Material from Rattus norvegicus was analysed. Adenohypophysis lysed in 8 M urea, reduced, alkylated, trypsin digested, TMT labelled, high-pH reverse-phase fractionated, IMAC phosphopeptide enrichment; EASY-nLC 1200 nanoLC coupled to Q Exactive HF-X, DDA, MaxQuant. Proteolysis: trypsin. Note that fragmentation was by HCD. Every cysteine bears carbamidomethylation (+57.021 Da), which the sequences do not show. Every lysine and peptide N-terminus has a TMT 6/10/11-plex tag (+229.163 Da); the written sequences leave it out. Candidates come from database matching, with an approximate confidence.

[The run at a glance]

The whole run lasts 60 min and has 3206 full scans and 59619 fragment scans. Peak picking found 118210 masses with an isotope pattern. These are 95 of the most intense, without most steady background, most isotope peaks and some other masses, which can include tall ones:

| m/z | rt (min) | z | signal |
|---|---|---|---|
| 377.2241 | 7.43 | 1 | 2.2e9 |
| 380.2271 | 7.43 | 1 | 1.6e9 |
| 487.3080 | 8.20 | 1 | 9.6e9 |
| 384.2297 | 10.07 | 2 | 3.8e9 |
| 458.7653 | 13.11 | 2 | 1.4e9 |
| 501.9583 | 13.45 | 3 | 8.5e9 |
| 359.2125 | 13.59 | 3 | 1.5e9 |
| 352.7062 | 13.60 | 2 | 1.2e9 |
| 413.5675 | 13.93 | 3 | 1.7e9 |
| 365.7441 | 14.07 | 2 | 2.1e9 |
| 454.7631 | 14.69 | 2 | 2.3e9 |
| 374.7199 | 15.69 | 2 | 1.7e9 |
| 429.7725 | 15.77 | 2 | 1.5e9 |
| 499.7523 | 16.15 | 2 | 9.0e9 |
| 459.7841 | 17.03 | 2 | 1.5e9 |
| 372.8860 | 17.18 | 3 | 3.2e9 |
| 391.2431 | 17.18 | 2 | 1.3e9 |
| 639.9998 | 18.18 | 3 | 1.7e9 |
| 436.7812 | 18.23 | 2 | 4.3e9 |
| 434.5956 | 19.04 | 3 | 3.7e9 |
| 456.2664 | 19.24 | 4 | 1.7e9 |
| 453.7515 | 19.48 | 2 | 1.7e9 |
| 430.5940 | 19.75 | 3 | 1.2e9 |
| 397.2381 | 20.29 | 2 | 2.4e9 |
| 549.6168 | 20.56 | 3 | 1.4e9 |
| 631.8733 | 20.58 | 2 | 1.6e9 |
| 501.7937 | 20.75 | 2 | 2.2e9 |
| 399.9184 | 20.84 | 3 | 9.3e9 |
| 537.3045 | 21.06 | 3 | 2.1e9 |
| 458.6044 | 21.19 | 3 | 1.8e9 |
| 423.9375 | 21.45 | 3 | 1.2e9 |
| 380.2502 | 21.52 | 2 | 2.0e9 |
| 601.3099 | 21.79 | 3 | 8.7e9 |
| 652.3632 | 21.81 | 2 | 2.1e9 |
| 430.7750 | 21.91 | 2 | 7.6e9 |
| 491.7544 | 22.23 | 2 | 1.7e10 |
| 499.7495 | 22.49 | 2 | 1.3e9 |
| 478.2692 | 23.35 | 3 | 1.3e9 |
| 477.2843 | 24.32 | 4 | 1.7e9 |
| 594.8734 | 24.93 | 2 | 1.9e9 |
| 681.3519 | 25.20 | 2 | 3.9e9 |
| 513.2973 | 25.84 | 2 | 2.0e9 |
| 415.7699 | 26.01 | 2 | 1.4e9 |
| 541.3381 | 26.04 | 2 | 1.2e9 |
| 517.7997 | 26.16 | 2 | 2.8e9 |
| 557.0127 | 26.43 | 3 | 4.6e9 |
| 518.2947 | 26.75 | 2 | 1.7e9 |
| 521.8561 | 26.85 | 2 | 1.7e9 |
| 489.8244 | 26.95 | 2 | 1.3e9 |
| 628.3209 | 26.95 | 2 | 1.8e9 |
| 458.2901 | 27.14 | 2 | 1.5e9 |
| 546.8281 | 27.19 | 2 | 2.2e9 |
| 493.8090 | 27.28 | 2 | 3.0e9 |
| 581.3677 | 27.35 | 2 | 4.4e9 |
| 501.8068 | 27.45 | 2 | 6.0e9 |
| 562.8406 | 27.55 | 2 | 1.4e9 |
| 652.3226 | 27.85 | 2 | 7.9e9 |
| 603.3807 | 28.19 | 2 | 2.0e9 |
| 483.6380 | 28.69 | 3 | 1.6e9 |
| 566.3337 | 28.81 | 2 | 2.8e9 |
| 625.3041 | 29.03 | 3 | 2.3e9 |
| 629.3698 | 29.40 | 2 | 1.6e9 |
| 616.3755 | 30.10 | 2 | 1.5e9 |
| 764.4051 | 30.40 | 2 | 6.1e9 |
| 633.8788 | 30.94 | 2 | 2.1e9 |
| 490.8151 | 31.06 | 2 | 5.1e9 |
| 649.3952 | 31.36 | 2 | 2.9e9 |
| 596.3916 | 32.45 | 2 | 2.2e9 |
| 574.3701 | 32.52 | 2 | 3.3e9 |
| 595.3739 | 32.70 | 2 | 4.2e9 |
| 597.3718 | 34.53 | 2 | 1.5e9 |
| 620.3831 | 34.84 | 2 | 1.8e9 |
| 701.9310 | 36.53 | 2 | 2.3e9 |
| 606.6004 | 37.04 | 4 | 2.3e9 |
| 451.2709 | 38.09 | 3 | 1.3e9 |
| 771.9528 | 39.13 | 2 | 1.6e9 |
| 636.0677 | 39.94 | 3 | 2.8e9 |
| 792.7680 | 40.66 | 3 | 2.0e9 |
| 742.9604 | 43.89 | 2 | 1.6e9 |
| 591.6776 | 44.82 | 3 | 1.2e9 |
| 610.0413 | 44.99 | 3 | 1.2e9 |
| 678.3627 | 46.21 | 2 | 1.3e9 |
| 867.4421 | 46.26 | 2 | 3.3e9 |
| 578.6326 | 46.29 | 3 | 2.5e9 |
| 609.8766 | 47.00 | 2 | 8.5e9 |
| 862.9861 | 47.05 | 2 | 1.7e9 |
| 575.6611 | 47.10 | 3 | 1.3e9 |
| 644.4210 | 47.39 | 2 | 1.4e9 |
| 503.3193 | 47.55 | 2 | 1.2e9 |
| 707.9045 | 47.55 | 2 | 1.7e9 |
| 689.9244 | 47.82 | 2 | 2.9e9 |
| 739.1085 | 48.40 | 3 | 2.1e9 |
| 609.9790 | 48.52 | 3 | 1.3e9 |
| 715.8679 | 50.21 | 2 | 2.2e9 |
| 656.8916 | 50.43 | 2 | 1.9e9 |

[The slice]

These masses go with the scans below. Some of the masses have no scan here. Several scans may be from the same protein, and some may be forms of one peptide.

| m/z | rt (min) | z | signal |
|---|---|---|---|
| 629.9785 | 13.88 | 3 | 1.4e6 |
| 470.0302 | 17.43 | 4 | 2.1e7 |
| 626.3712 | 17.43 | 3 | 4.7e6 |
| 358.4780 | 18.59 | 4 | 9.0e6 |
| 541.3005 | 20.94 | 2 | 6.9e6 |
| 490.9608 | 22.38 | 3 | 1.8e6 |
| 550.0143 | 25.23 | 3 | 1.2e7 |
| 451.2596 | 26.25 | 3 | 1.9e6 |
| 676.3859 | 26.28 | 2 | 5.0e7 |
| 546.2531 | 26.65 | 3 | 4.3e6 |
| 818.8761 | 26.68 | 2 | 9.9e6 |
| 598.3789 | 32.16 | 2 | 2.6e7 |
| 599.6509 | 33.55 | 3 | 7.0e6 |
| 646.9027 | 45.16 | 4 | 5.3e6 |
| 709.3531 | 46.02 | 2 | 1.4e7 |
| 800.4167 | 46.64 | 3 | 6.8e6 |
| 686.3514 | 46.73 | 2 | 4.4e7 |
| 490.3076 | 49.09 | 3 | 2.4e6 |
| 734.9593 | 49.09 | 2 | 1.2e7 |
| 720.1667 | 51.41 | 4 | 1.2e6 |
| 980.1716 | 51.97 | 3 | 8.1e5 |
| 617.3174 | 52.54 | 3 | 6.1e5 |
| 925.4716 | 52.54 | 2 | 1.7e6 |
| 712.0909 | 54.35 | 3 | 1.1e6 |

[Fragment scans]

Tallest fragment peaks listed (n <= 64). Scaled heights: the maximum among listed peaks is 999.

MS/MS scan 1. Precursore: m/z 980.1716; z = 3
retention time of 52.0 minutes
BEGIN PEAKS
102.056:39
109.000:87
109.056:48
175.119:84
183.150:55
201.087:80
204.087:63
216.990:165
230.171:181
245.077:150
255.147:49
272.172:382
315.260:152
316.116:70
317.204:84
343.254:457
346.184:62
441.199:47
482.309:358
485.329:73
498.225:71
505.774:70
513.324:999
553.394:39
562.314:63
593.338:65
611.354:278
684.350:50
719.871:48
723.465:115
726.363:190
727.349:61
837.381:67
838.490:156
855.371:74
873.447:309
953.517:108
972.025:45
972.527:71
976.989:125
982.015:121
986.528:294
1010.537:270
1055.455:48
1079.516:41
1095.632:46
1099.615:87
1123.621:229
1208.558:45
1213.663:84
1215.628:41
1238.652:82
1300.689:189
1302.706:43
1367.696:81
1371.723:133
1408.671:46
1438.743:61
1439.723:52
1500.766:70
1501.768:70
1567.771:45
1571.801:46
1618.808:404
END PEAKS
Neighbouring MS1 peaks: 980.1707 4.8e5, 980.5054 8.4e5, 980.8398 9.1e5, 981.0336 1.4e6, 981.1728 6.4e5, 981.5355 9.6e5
Marked peaks: 175.119 y1; 272.172 y2; 482.309 y4; 611.354 y5; 873.447 y7; 986.528 y8; 1099.615 y9; 1213.663 y10; 1300.689 y11; 1371.723 y12; 1500.766 y13; 1571.801 y14; 317.204 b1; 513.324 b3; 723.465 b5; 838.490 b6; 953.517 b7; 1010.537 b8; 1123.621 b9; 1238.652 b10; 1367.696 b11; 1438.743 b12; 1567.771 b13; 255.147 y2-NH3; 593.338 y5-H2O; 485.329 a3; 1095.632 a9; 201.087 internal EA; 245.077 internal DE; 316.116 internal DEA; 441.199 internal PLDD; 102.056 imm(E); 230.171 tag ion; 1501.768 y13 13C
Candidate sequences:
- SPVPLDDGIDEAEASNLLFDEPIPR (99%)
Source protein: Zinc finger protein 704 (Zfp704, A0ABK0M3C0)
Apparently also in the isolation window: LPLTVEEIASFGEGNR, charge 2, m/z 981.03; its peaks: 346.184 y3; 553.394 b3; 837.381 y8; 1079.516 y10; 1208.558 y11; 1408.671 y13; 1618.808 y15

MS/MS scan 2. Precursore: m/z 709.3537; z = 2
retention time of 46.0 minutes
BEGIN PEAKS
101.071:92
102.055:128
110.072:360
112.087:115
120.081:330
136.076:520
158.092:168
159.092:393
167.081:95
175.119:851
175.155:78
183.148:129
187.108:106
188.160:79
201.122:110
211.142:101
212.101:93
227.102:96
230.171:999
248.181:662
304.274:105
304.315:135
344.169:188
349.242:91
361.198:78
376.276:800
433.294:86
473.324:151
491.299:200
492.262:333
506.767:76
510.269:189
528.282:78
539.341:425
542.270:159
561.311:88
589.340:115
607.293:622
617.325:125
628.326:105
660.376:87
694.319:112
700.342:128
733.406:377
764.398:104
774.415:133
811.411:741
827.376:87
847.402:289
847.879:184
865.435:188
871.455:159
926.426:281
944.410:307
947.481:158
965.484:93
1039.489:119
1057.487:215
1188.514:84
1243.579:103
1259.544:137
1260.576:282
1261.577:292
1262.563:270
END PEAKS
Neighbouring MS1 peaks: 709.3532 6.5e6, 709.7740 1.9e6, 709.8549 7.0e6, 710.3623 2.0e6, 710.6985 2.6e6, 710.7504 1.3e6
Marked peaks: 175.119 y1; 361.198 y2; 561.311 y4; 811.411 y6; 926.426 y7; 492.262 b2; 607.293 b3; 694.319 b4; 944.410 b6; 1057.487 b7; 1243.579 b8; 158.092 y1-NH3; 344.169 y2-NH3; 1039.489 b7-H2O; 349.242 a1; 700.342 prec-H2O^2+; 112.087 imm(R-NH3); 120.081 imm(F); 136.076 imm(Y); 159.092 imm(W); 230.171 tag ion
Candidate sequences:
- FDN(deam)SYSLWR (99%)
Source protein: Golgi resident protein GCP60 (Acbd3, Q7TNY6)

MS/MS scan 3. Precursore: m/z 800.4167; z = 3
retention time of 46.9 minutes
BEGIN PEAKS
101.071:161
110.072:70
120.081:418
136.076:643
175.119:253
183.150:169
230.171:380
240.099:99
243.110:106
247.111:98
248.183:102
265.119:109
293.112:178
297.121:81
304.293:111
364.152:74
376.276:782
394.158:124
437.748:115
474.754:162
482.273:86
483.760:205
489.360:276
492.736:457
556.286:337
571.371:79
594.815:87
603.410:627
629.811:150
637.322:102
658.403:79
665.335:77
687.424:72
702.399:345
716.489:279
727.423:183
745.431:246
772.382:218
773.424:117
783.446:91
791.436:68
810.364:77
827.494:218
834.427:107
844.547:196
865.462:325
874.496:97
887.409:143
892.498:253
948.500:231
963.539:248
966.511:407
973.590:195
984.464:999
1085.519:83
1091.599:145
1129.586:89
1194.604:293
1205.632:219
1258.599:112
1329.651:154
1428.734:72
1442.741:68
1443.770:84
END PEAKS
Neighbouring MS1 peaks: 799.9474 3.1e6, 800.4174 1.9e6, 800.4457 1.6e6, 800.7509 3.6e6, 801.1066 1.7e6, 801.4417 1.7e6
Marked peaks: 175.119 y1; 887.409 y7; 984.464 y8; 492.736 y8^2+; 1194.604 y10; 571.371 b3; 658.403 b4; 745.431 b5; 892.498 b6; 963.539 b7; 1091.599 b8; 1205.632 b9; 727.423 b5-H2O; 874.496 b6-H2O; 101.071 imm(Q); 120.081 imm(F); 230.171 tag ion
Candidate sequences:
- VLESSFAQNPLPPEEELDR (99%)
Source protein: Zinc fingers and homeoboxes protein 3 (Zhx3, Q80Z36)
Apparently also in the isolation window: TTGNVYTYEAVEQLNIK, charge 3, m/z 801.11; its peaks: 376.276 y1; 489.360 y2; 702.399 b5; 716.489 y4; 844.547 y5; 865.462 b6; 966.511 b7; 973.590 y6; 1329.651 b10

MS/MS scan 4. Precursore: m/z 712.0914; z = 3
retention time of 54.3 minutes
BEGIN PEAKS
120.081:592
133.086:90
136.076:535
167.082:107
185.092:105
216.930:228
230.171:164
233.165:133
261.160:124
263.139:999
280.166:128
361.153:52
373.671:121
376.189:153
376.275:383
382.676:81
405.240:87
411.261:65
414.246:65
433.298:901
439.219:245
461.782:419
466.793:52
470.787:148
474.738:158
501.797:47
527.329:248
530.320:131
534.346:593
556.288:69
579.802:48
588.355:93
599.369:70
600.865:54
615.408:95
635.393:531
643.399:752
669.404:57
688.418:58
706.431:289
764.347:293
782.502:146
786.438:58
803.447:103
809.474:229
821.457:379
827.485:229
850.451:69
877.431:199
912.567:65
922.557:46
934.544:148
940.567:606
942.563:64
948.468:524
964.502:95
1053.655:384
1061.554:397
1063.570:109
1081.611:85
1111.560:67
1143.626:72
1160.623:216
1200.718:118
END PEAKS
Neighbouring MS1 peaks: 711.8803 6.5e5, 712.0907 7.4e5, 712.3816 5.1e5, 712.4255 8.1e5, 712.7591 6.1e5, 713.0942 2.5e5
Marked peaks: 376.275 y1; 433.298 y2; 534.346 y3; 635.393 y4; 706.431 y5; 821.457 y6; 934.544 y7; 1081.611 y8; 530.320 b3; 643.399 b4; 827.485 b6; 940.567 b7; 1053.655 b8; 1200.718 b9; 688.418 y5-H2O; 803.447 y6-H2O; 809.474 b6-H2O; 922.557 b7-H2O; 615.408 a4; 912.567 a7; 167.082 internal PS-H2O; 185.092 internal PS; 233.165 internal IF-CO; 261.160 internal IF; 376.189 internal FLD; 411.261 internal IPSL; 120.081 imm(F); 230.171 tag ion
Candidate sequences:
- VSNIPSLIFLDATTGK (99%)
Source protein: Nucleoredoxin (Nxn, A0A8I6A4C2)

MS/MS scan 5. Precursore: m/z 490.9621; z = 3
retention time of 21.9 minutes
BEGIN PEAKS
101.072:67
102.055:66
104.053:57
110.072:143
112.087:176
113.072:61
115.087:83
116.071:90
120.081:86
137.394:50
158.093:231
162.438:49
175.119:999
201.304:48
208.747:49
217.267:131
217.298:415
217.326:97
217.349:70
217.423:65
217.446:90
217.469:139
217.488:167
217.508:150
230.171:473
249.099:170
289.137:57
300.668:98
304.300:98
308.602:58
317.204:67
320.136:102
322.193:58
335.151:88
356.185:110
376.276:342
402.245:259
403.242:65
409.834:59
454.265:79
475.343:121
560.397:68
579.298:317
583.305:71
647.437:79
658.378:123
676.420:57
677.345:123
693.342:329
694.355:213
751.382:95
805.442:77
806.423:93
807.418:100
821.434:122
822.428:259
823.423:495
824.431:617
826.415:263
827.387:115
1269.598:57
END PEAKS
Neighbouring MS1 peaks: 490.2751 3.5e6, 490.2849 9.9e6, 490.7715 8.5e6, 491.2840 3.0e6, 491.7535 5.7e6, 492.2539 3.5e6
Marked peaks: 376.276 y1; 560.397 y3; 647.437 y4; 317.204 b1; 454.265 b2; 583.305 b3; 356.185 b4^2+; 807.418 b5-NH3; 101.072 imm(Q); 102.055 imm(E); 110.072 imm(H); 230.171 tag ion
Candidate sequences:
- SHEQLSALK (99%)
Source protein: Zinc fingers and homeoboxes protein 3 (Zhx3, Q80Z36)

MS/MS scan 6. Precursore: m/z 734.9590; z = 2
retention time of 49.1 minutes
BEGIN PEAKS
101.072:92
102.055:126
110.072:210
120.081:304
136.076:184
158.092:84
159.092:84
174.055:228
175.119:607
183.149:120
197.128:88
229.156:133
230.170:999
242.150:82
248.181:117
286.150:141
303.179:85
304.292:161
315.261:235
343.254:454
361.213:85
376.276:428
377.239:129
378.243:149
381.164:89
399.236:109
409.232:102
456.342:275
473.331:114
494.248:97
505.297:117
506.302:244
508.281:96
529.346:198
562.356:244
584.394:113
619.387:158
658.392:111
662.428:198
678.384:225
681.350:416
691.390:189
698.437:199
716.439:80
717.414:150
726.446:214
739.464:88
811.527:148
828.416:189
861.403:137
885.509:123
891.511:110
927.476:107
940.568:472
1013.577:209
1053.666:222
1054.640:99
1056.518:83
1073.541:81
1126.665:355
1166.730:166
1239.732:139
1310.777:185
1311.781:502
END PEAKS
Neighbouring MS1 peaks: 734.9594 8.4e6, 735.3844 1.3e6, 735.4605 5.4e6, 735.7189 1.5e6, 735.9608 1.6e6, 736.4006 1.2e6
Marked peaks: 175.119 y1; 303.179 y2; 529.346 y4; 658.392 y5; 885.509 y7; 1013.577 y8; 1126.665 y9; 343.254 b1; 456.342 b2; 584.394 b3; 698.437 b4; 811.527 b5; 940.568 b6; 1053.666 b7; 1166.730 b8; 158.092 y1-NH3; 286.150 y2-NH3; 399.236 y3-NH3; 377.239 y6-H2O^2+; 315.261 a1; 726.446 prec-NH3^2+; 101.072 imm(Q); 102.055 imm(E); 230.170 tag ion
Candidate sequences:
- LLQNLEILQR (99%)
Source protein: Oxysterol-binding protein (Osbpl6, A6HMH4)

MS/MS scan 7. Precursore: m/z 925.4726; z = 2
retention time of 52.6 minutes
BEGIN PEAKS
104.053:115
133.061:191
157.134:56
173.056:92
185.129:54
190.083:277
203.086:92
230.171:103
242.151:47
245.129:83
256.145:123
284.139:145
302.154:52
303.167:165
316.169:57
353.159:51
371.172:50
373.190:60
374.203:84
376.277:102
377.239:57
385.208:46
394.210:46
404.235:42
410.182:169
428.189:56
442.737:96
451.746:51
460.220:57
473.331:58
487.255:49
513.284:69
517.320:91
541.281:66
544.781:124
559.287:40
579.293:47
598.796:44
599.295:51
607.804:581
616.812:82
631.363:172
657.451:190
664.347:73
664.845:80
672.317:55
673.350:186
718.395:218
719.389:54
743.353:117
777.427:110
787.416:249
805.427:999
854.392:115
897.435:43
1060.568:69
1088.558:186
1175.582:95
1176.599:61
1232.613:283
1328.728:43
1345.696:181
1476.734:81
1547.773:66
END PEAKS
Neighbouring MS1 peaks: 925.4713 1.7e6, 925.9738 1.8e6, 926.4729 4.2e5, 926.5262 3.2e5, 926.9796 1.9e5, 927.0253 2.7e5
Marked peaks: 133.061 y1; 190.083 y2; 303.167 y3; 374.203 y4; 404.235 b2; 517.320 b3; 631.363 b4; 718.395 b5; 805.427 b6; 1088.558 b8; 1175.582 b9; 1232.613 b10; 1345.696 b11; 1476.734 b12; 1547.773 b13; 173.056 y2-NH3; 787.416 b6-H2O; 777.427 a6; 1060.568 a8; 157.134 internal AL-CO; 185.129 internal AL; 203.086 internal MA; 242.151 internal ALG; 256.145 internal PW-CO; 284.139 internal PW; 302.154 internal GLM; 316.169 internal LMA; 353.159 internal SPW-H2O; 371.172 internal SPW; 373.190 internal GLMA; 541.281 internal PWSGL; 672.317 internal PWSGLM; 104.053 imm(M); 230.171 tag ion
Candidate sequences:
- SSLNSSPWSGLMALGN (99%)
Source protein: dolichyl-diphosphooligosaccharide--protein glycotransferase (Stt3b, A0ABK0L9F4)

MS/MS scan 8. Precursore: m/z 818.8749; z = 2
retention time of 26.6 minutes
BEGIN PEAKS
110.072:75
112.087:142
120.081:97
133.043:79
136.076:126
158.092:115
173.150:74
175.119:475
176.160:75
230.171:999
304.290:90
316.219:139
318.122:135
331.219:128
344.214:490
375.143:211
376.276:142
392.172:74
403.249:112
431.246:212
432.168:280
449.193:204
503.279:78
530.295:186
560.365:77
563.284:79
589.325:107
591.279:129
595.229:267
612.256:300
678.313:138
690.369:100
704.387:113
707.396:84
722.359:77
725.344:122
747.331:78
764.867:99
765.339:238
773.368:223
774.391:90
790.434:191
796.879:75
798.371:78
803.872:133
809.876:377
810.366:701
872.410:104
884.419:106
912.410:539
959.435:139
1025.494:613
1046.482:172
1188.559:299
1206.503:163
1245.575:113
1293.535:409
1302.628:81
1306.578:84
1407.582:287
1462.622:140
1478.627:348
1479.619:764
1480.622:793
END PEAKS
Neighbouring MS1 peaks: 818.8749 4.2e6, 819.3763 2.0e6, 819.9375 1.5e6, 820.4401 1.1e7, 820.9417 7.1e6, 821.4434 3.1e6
Marked peaks: 175.119 y1; 392.172 y3; 449.193 y4; 612.256 y5; 725.344 y6; 872.410 y7; 959.435 y8; 1046.482 y9; 1206.503 y10; 1293.535 y11; 344.214 b1; 431.246 b2; 591.279 b3; 678.313 b4; 765.339 b5; 912.410 b6; 1025.494 b7; 1188.559 b8; 1245.575 b9; 1462.622 b11; 158.092 y1-NH3; 318.122 y2-NH3; 375.143 y3-NH3; 432.168 y4-NH3; 595.229 y5-NH3; 747.331 b5-H2O; 316.219 a1; 403.249 a2; 563.284 a3; 884.419 a6; 809.876 prec-H2O^2+; 810.366 prec-NH3^2+; 112.087 imm(R-NH3); 120.081 imm(F); 133.043 imm(C(cam)); 136.076 imm(Y); 230.171 tag ion
Candidate sequences:
- NSCSSFIYGGCR (99%)
Source protein: Kunitz-type protease inhibitor 2 (Spint2, Q6P796)

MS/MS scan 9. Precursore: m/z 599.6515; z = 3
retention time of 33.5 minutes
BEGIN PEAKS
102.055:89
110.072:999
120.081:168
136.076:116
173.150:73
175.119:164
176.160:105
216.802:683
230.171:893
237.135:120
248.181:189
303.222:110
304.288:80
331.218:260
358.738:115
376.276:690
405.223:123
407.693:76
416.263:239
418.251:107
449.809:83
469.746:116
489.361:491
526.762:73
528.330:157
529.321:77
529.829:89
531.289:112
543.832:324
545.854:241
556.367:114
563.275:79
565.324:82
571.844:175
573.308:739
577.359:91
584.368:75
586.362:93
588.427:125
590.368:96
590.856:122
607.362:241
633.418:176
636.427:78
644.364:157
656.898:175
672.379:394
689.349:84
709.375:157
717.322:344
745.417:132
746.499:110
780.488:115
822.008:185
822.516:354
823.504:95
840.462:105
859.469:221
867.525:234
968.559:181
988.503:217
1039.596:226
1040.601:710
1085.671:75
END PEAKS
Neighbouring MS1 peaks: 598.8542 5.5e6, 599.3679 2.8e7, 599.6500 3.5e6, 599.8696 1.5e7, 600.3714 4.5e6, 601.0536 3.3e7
Marked peaks: 175.119 y1; 416.263 y4; 531.289 y5; 644.364 y6; 745.417 y7; 859.469 y8; 988.503 y9; 563.275 y10^2+; 573.308 b3; 672.379 b4; 405.223 b5^2+; 469.746 b6^2+; 526.762 b7^2+; 102.055 imm(E); 110.072 imm(H); 230.171 tag ion
Candidate sequences:
- DLDVHENTIDGLAR (99%)
Source protein: Kunitz-type protease inhibitor 2 (Spint2, Q6P796)

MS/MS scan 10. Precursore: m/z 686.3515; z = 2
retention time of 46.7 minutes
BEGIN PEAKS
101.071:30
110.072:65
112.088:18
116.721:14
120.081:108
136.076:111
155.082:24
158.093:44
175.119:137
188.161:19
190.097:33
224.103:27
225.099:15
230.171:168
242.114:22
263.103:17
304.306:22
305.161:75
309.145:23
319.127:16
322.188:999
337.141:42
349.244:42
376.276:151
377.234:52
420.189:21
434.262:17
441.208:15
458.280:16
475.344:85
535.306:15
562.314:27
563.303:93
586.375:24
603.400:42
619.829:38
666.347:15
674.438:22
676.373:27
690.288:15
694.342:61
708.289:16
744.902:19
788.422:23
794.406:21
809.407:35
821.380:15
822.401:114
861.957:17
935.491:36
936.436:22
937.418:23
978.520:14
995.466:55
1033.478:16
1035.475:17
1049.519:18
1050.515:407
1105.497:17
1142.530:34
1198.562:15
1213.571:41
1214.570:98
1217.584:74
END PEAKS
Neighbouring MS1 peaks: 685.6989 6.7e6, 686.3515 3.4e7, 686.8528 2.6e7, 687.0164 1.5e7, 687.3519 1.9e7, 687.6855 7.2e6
Marked peaks: 175.119 y1; 322.188 y2; 809.407 y6; 995.466 y8; 377.234 b1; 434.262 b2; 563.303 b3; 694.342 b4; 822.401 b5; 935.491 b6; 1050.515 b7; 158.093 y1-NH3; 305.161 y2-NH3; 420.189 y3-NH3; 1033.478 b7-NH3; 349.244 a1; 535.306 a3; 666.347 a4; 794.406 a5; 263.103 internal DF; 101.071 imm(Q); 112.088 imm(R-NH3); 120.081 imm(F); 230.171 tag ion
Candidate sequences:
- FGEMQLDFR (99%)
Source protein: dolichyl-diphosphooligosaccharide--protein glycotransferase (Stt3b, A0ABK0L9F4)

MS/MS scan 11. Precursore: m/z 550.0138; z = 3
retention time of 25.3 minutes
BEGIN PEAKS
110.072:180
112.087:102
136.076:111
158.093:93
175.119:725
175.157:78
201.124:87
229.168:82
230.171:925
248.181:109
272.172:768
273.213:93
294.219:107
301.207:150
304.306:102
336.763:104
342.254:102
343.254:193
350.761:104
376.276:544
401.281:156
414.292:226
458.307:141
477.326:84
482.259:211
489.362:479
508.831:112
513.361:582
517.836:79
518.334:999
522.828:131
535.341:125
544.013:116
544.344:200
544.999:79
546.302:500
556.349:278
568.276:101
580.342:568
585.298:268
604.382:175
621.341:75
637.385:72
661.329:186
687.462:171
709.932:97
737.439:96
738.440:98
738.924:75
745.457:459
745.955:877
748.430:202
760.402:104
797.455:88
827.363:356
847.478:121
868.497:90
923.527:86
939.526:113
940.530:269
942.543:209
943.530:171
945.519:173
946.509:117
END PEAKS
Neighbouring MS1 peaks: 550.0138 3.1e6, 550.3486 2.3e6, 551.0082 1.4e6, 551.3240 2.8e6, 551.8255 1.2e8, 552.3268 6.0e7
Marked peaks: 376.276 y1; 489.362 y2; 847.478 y5; 294.219 b1^2+; 350.761 b2^2+; 401.281 b3^2+; 458.307 b4^2+; 522.828 b5^2+; 580.342 b6^2+; 544.013 prec-H2O^3+; 544.344 prec-NH3^3+; 230.171 tag ion
Candidate sequences:
- KLTNEDIK (99%)
Source protein: CDKN2A-interacting protein (Cdkn2aip, Q5U2X0)

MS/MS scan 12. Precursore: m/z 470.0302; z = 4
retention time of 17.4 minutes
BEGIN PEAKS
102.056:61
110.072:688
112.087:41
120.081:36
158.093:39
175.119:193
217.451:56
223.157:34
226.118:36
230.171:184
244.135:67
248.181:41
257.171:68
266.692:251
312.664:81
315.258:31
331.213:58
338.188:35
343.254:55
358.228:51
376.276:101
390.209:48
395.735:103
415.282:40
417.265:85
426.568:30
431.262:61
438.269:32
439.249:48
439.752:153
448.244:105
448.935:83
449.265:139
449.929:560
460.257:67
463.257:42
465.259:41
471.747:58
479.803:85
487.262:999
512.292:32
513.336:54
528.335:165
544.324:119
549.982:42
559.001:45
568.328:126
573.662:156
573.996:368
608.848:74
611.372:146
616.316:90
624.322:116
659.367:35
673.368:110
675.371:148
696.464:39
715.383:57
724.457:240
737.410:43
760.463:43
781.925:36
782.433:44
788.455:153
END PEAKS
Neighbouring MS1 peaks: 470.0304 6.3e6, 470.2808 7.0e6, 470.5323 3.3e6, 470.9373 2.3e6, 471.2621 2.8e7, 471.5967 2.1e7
Marked peaks: 175.119 y1; 266.692 y2^2+; 331.213 y3^2+; 395.735 y4^2+; 460.257 y5^2+; 512.292 y8^3+; 343.254 b1; 415.282 b3^2+; 479.803 b4^2+; 544.324 b5^2+; 608.848 b6^2+; 673.368 b7^2+; 568.328 b8^3+; 158.093 y1-NH3; 315.258 a1; 102.056 imm(E); 112.087 imm(R-NH3); 230.171 tag ion
Candidate sequences:
- IEKEEEEKR (99%)
Source protein: Golgi resident protein GCP60 (Acbd3, Q7TNY6)

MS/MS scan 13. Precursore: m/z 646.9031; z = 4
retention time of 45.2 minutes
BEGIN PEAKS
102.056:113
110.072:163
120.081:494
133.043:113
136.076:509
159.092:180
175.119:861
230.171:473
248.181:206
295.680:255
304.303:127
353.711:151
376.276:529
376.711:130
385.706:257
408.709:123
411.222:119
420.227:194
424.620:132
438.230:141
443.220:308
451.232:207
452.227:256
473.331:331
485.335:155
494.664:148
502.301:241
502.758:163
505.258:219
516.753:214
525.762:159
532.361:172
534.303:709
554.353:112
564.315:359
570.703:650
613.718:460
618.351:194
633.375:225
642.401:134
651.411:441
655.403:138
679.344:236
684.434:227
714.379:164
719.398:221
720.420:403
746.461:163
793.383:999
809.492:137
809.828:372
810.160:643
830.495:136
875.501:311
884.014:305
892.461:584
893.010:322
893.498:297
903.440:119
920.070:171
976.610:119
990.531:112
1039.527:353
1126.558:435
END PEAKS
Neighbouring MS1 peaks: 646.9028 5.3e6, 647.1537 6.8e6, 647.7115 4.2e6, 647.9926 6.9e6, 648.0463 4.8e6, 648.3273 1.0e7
Marked peaks: 175.119 y1; 534.303 y4; 633.375 y5; 746.461 y6; 875.501 y7; 990.531 y8; 424.620 b5^3+; 494.664 b7^3+; 532.361 b8^3+; 570.703 b9^3+; 920.070 b10^2+; 613.718 b10^3+; 976.610 b11^2+; 651.411 b11^3+; 684.434 b12^3+; 420.227 y3-NH3; 884.014 y13-H2O^2+; 642.401 prec-H2O^4+; 102.056 imm(E); 136.076 imm(Y); 230.171 tag ion
Candidate sequences:
- KNVNKPLLDEIVPVYR (99%)
Source protein: Golgi resident protein GCP60 (Acbd3, Q7TNY6)

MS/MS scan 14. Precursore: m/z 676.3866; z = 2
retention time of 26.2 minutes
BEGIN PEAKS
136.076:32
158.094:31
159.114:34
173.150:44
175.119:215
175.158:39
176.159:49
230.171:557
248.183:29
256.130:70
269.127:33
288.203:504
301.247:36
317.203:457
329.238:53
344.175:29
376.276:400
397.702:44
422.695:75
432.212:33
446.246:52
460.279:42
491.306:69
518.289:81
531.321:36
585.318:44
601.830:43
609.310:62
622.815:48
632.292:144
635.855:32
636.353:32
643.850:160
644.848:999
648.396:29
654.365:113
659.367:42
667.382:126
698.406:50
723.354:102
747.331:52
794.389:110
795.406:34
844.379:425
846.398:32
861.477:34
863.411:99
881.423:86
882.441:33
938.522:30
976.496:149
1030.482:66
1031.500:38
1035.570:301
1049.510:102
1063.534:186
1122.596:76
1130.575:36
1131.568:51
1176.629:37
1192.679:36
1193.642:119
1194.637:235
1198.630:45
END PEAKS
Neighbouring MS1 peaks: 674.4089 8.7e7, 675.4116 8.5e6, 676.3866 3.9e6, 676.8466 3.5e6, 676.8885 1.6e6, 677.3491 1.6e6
Marked peaks: 376.276 y1; 491.306 y2; 654.365 y3; 938.522 y6; 1035.570 y7; 518.289 y7^2+; 317.203 b1; 585.318 b4; 698.406 b5; 861.477 b6; 976.496 b7; 636.353 y3-H2O; 667.382 prec-H2O^2+; 269.127 internal PGN; 136.076 imm(Y); 230.171 tag ion
Candidate sequences:
- SPGNLYDK (99%)
Source protein: dolichyl-diphosphooligosaccharide--protein glycotransferase (Stt3b, A0ABK0L9F4)

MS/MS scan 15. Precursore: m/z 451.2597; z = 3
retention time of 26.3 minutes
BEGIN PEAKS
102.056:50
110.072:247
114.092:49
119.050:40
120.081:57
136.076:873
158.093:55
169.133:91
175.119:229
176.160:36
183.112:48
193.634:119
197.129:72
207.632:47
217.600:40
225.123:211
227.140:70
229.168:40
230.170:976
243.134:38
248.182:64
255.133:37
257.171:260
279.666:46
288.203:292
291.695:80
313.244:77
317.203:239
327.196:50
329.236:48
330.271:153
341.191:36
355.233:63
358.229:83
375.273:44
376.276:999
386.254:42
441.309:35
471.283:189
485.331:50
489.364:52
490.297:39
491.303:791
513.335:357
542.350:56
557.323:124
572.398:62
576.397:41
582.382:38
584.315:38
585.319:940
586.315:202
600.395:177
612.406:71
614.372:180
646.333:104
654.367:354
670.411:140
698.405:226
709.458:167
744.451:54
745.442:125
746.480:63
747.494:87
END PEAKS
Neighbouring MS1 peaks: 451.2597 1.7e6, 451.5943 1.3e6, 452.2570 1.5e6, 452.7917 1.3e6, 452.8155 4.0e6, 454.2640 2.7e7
The same neutral mass as scan 14, at another charge and at about the same time. Recurring here: scan 14's b1, b4, b5, y1, y2 and y3.
Marked peaks: 376.276 y1; 491.303 y2; 654.367 y3; 317.203 b1; 585.319 b4; 698.405 b5; 557.323 a4; 670.411 a5; 136.076 imm(Y); 230.170 tag ion
Candidate sequences:
- SPGNLYDK (99%)
Source protein: dolichyl-diphosphooligosaccharide--protein glycotransferase (Stt3b, A0ABK0L9F4)

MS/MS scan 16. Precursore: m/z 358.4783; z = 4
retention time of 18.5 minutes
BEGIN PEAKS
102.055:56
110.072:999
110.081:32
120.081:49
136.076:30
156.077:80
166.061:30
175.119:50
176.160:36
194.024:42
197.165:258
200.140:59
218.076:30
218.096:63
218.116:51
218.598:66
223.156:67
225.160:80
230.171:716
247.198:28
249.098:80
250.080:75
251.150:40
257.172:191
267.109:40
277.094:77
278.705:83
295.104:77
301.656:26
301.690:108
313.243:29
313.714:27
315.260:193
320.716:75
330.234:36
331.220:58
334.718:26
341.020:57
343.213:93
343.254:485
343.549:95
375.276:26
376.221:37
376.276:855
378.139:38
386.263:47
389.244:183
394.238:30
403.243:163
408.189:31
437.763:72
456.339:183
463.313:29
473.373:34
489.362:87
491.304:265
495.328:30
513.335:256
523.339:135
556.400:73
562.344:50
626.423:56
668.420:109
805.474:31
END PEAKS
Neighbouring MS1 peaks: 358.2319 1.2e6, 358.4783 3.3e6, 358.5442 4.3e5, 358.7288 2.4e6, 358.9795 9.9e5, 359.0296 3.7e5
Marked peaks: 376.276 y1; 513.335 y2; 257.172 y2^2+; 626.423 y3; 313.714 y3^2+; 343.254 b1; 456.339 b2; 805.474 b5; 495.328 y2-H2O; 315.260 a1; 223.156 internal LH-CO; 251.150 internal LH; 110.072 imm(H); 120.081 imm(F); 230.171 tag ion
Candidate sequences:
- LIFDSLHK (30%)
Source protein: Olfactory receptor (Or4c105b, A0ABK0LE69), if the peptide is right

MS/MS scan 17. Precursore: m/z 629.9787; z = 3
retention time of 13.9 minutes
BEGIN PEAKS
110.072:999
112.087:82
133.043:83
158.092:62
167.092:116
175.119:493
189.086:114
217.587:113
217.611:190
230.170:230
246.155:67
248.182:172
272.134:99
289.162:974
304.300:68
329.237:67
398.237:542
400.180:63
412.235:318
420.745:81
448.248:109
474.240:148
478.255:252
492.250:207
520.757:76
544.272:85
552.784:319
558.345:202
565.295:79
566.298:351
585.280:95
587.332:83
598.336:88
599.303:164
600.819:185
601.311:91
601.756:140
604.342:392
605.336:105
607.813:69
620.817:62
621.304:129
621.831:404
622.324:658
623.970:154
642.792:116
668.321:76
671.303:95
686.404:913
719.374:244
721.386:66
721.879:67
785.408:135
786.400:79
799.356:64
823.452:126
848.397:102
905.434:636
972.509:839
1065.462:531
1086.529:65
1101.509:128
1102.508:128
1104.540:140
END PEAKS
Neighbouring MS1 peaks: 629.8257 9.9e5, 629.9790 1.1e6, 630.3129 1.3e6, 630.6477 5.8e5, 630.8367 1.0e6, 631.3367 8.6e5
Marked peaks: 175.119 y1; 448.248 y4; 604.342 y6; 719.374 y7; 848.397 y8; 905.434 y9; 1065.462 y10; 601.756 y11^2+; 329.237 b1; 558.345 b3; 686.404 b5; 823.452 b6; 412.235 b6^2+; 492.250 b7^2+; 520.757 b8^2+; 585.280 b9^2+; 642.792 b10^2+; 671.303 b11^2+; 158.092 y1-NH3; 623.970 prec-H2O^3+; 110.072 imm(H); 112.087 imm(R-NH3); 133.043 imm(C(cam)); 230.170 tag ion
Candidate sequences:
- VTQAGHCGEDGVTATR (99%)
Source protein: Zinc finger protein 307 (Zkscan3, Q5FVP7)

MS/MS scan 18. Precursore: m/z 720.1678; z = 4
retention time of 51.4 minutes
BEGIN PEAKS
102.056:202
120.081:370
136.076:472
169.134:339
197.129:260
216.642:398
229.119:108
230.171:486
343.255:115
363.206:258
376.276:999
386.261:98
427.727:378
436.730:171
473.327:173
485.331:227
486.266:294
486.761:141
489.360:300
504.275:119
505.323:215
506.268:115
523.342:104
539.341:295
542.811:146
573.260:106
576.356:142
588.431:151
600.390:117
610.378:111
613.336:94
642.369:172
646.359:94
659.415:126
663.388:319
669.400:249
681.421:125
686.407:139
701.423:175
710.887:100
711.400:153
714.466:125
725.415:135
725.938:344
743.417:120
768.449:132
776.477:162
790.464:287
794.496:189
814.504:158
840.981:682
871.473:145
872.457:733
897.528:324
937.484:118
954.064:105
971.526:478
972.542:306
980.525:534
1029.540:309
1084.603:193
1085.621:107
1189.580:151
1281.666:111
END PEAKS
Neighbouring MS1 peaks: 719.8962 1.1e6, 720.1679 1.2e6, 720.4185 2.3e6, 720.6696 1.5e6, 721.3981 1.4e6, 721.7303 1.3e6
Marked peaks: 376.276 y1; 539.341 y2; 768.449 y4; 980.525 y6; 669.400 y7^2+; 725.938 y8^2+; 790.464 y9^2+; 840.981 y10^2+; 897.528 y11^2+; 954.064 y12^2+; 642.369 b4; 743.417 b5; 872.457 b6; 971.526 b7; 1084.603 b8; 725.415 b5-H2O; 229.119 internal EV; 600.390 internal ELK; 102.056 imm(E); 136.076 imm(Y); 230.171 tag ion
Candidate sequences:
- DPSLTEVLLTELKPDTQYK (99%)
Source protein: protein-tyrosine-phosphatase (Ptprj, A0A0G2JXZ9)

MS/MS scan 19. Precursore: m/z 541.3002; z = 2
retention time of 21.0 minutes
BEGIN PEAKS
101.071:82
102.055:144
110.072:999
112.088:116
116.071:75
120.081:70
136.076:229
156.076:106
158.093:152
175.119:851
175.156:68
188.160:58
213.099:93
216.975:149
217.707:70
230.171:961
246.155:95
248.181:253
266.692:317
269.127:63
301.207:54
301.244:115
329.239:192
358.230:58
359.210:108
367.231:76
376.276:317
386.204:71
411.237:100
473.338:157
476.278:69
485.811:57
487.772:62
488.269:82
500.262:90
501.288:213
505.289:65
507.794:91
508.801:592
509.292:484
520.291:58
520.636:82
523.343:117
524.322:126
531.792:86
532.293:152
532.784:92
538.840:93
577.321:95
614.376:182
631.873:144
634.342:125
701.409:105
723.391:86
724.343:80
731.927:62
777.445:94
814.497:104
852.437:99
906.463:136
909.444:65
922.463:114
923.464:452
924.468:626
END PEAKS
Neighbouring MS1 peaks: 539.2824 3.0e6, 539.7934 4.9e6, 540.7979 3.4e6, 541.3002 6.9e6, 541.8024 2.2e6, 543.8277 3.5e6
Marked peaks: no ion series assigned
Candidate sequences: no peptide assigned

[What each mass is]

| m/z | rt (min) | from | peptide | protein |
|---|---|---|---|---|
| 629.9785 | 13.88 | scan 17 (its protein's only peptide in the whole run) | VTQAGHCGEDGVTATR | Zkscan3 (rests on one peptide) |
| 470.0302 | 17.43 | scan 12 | IEKEEEEKR | Acbd3 |
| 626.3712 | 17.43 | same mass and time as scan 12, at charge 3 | IEKEEEEKR | Acbd3 |
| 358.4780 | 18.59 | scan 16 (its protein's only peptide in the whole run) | LIFDSLHK (only a guess) | Or4c105b, if the peptide is right (rests on one peptide) |
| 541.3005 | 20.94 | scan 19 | unknown | - |
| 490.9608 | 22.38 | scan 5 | SHEQLSALK | Zhx3 |
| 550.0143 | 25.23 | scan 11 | KLTNEDIK | Cdkn2aip |
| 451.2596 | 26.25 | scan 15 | SPGNLYDK | Stt3b |
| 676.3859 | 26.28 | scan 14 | SPGNLYDK | Stt3b |
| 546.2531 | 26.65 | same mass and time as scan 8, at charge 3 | NSCSSFIYGGCR | Spint2 |
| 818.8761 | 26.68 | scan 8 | NSCSSFIYGGCR | Spint2 |
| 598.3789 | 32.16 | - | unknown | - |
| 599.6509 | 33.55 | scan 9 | DLDVHENTIDGLAR | Spint2 |
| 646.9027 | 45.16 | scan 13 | KNVNKPLLDEIVPVYR | Acbd3 |
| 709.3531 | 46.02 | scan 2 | FDN(deam)SYSLWR | Acbd3 |
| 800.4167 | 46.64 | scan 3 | VLESSFAQNPLPPEEELDR | Zhx3 |
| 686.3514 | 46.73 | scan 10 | FGEMQLDFR | Stt3b |
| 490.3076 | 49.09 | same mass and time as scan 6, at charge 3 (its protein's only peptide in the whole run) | LLQNLEILQR | Osbpl6 (rests on one peptide) |
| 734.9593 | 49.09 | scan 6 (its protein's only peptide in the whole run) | LLQNLEILQR | Osbpl6 (rests on one peptide) |
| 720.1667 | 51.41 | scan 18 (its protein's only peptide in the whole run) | DPSLTEVLLTELKPDTQYK | Ptprj (rests on one peptide) |
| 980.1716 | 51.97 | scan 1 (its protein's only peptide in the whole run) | SPVPLDDGIDEAEASNLLFDEPIPR | Zfp704 (rests on one peptide) |
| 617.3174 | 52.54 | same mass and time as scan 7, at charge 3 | SSLNSSPWSGLMALGN | Stt3b |
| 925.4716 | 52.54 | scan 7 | SSLNSSPWSGLMALGN | Stt3b |
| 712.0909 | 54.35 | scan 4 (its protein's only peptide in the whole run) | VSNIPSLIFLDATTGK | Nxn (rests on one peptide) |

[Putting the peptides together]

- Scans 2, 12 and 13: 3 peptides of Golgi resident protein GCP60 (Acbd3, Q7TNY6). These scans cover residues 178-186, 467-482 and 506-514 of its 526 residues.
- Scans 3 and 5: 2 peptides of Zinc fingers and homeoboxes protein 3 (Zhx3, Q80Z36). These scans cover residues 495-503 and 619-637 of its 951 residues.
- Scans 7, 10, 14 and 15: 3 peptides of dolichyl-diphosphooligosaccharide--protein glycotransferase (Stt3b, A0ABK0L9F4). These scans cover residues 13-28, 504-511 and 723-731 of its 859 residues.
- Scans 8 and 9: 2 peptides of Kunitz-type protease inhibitor 2 (Spint2, Q6P796). These scans cover residues 31-44 and 97-108 of its 193 residues.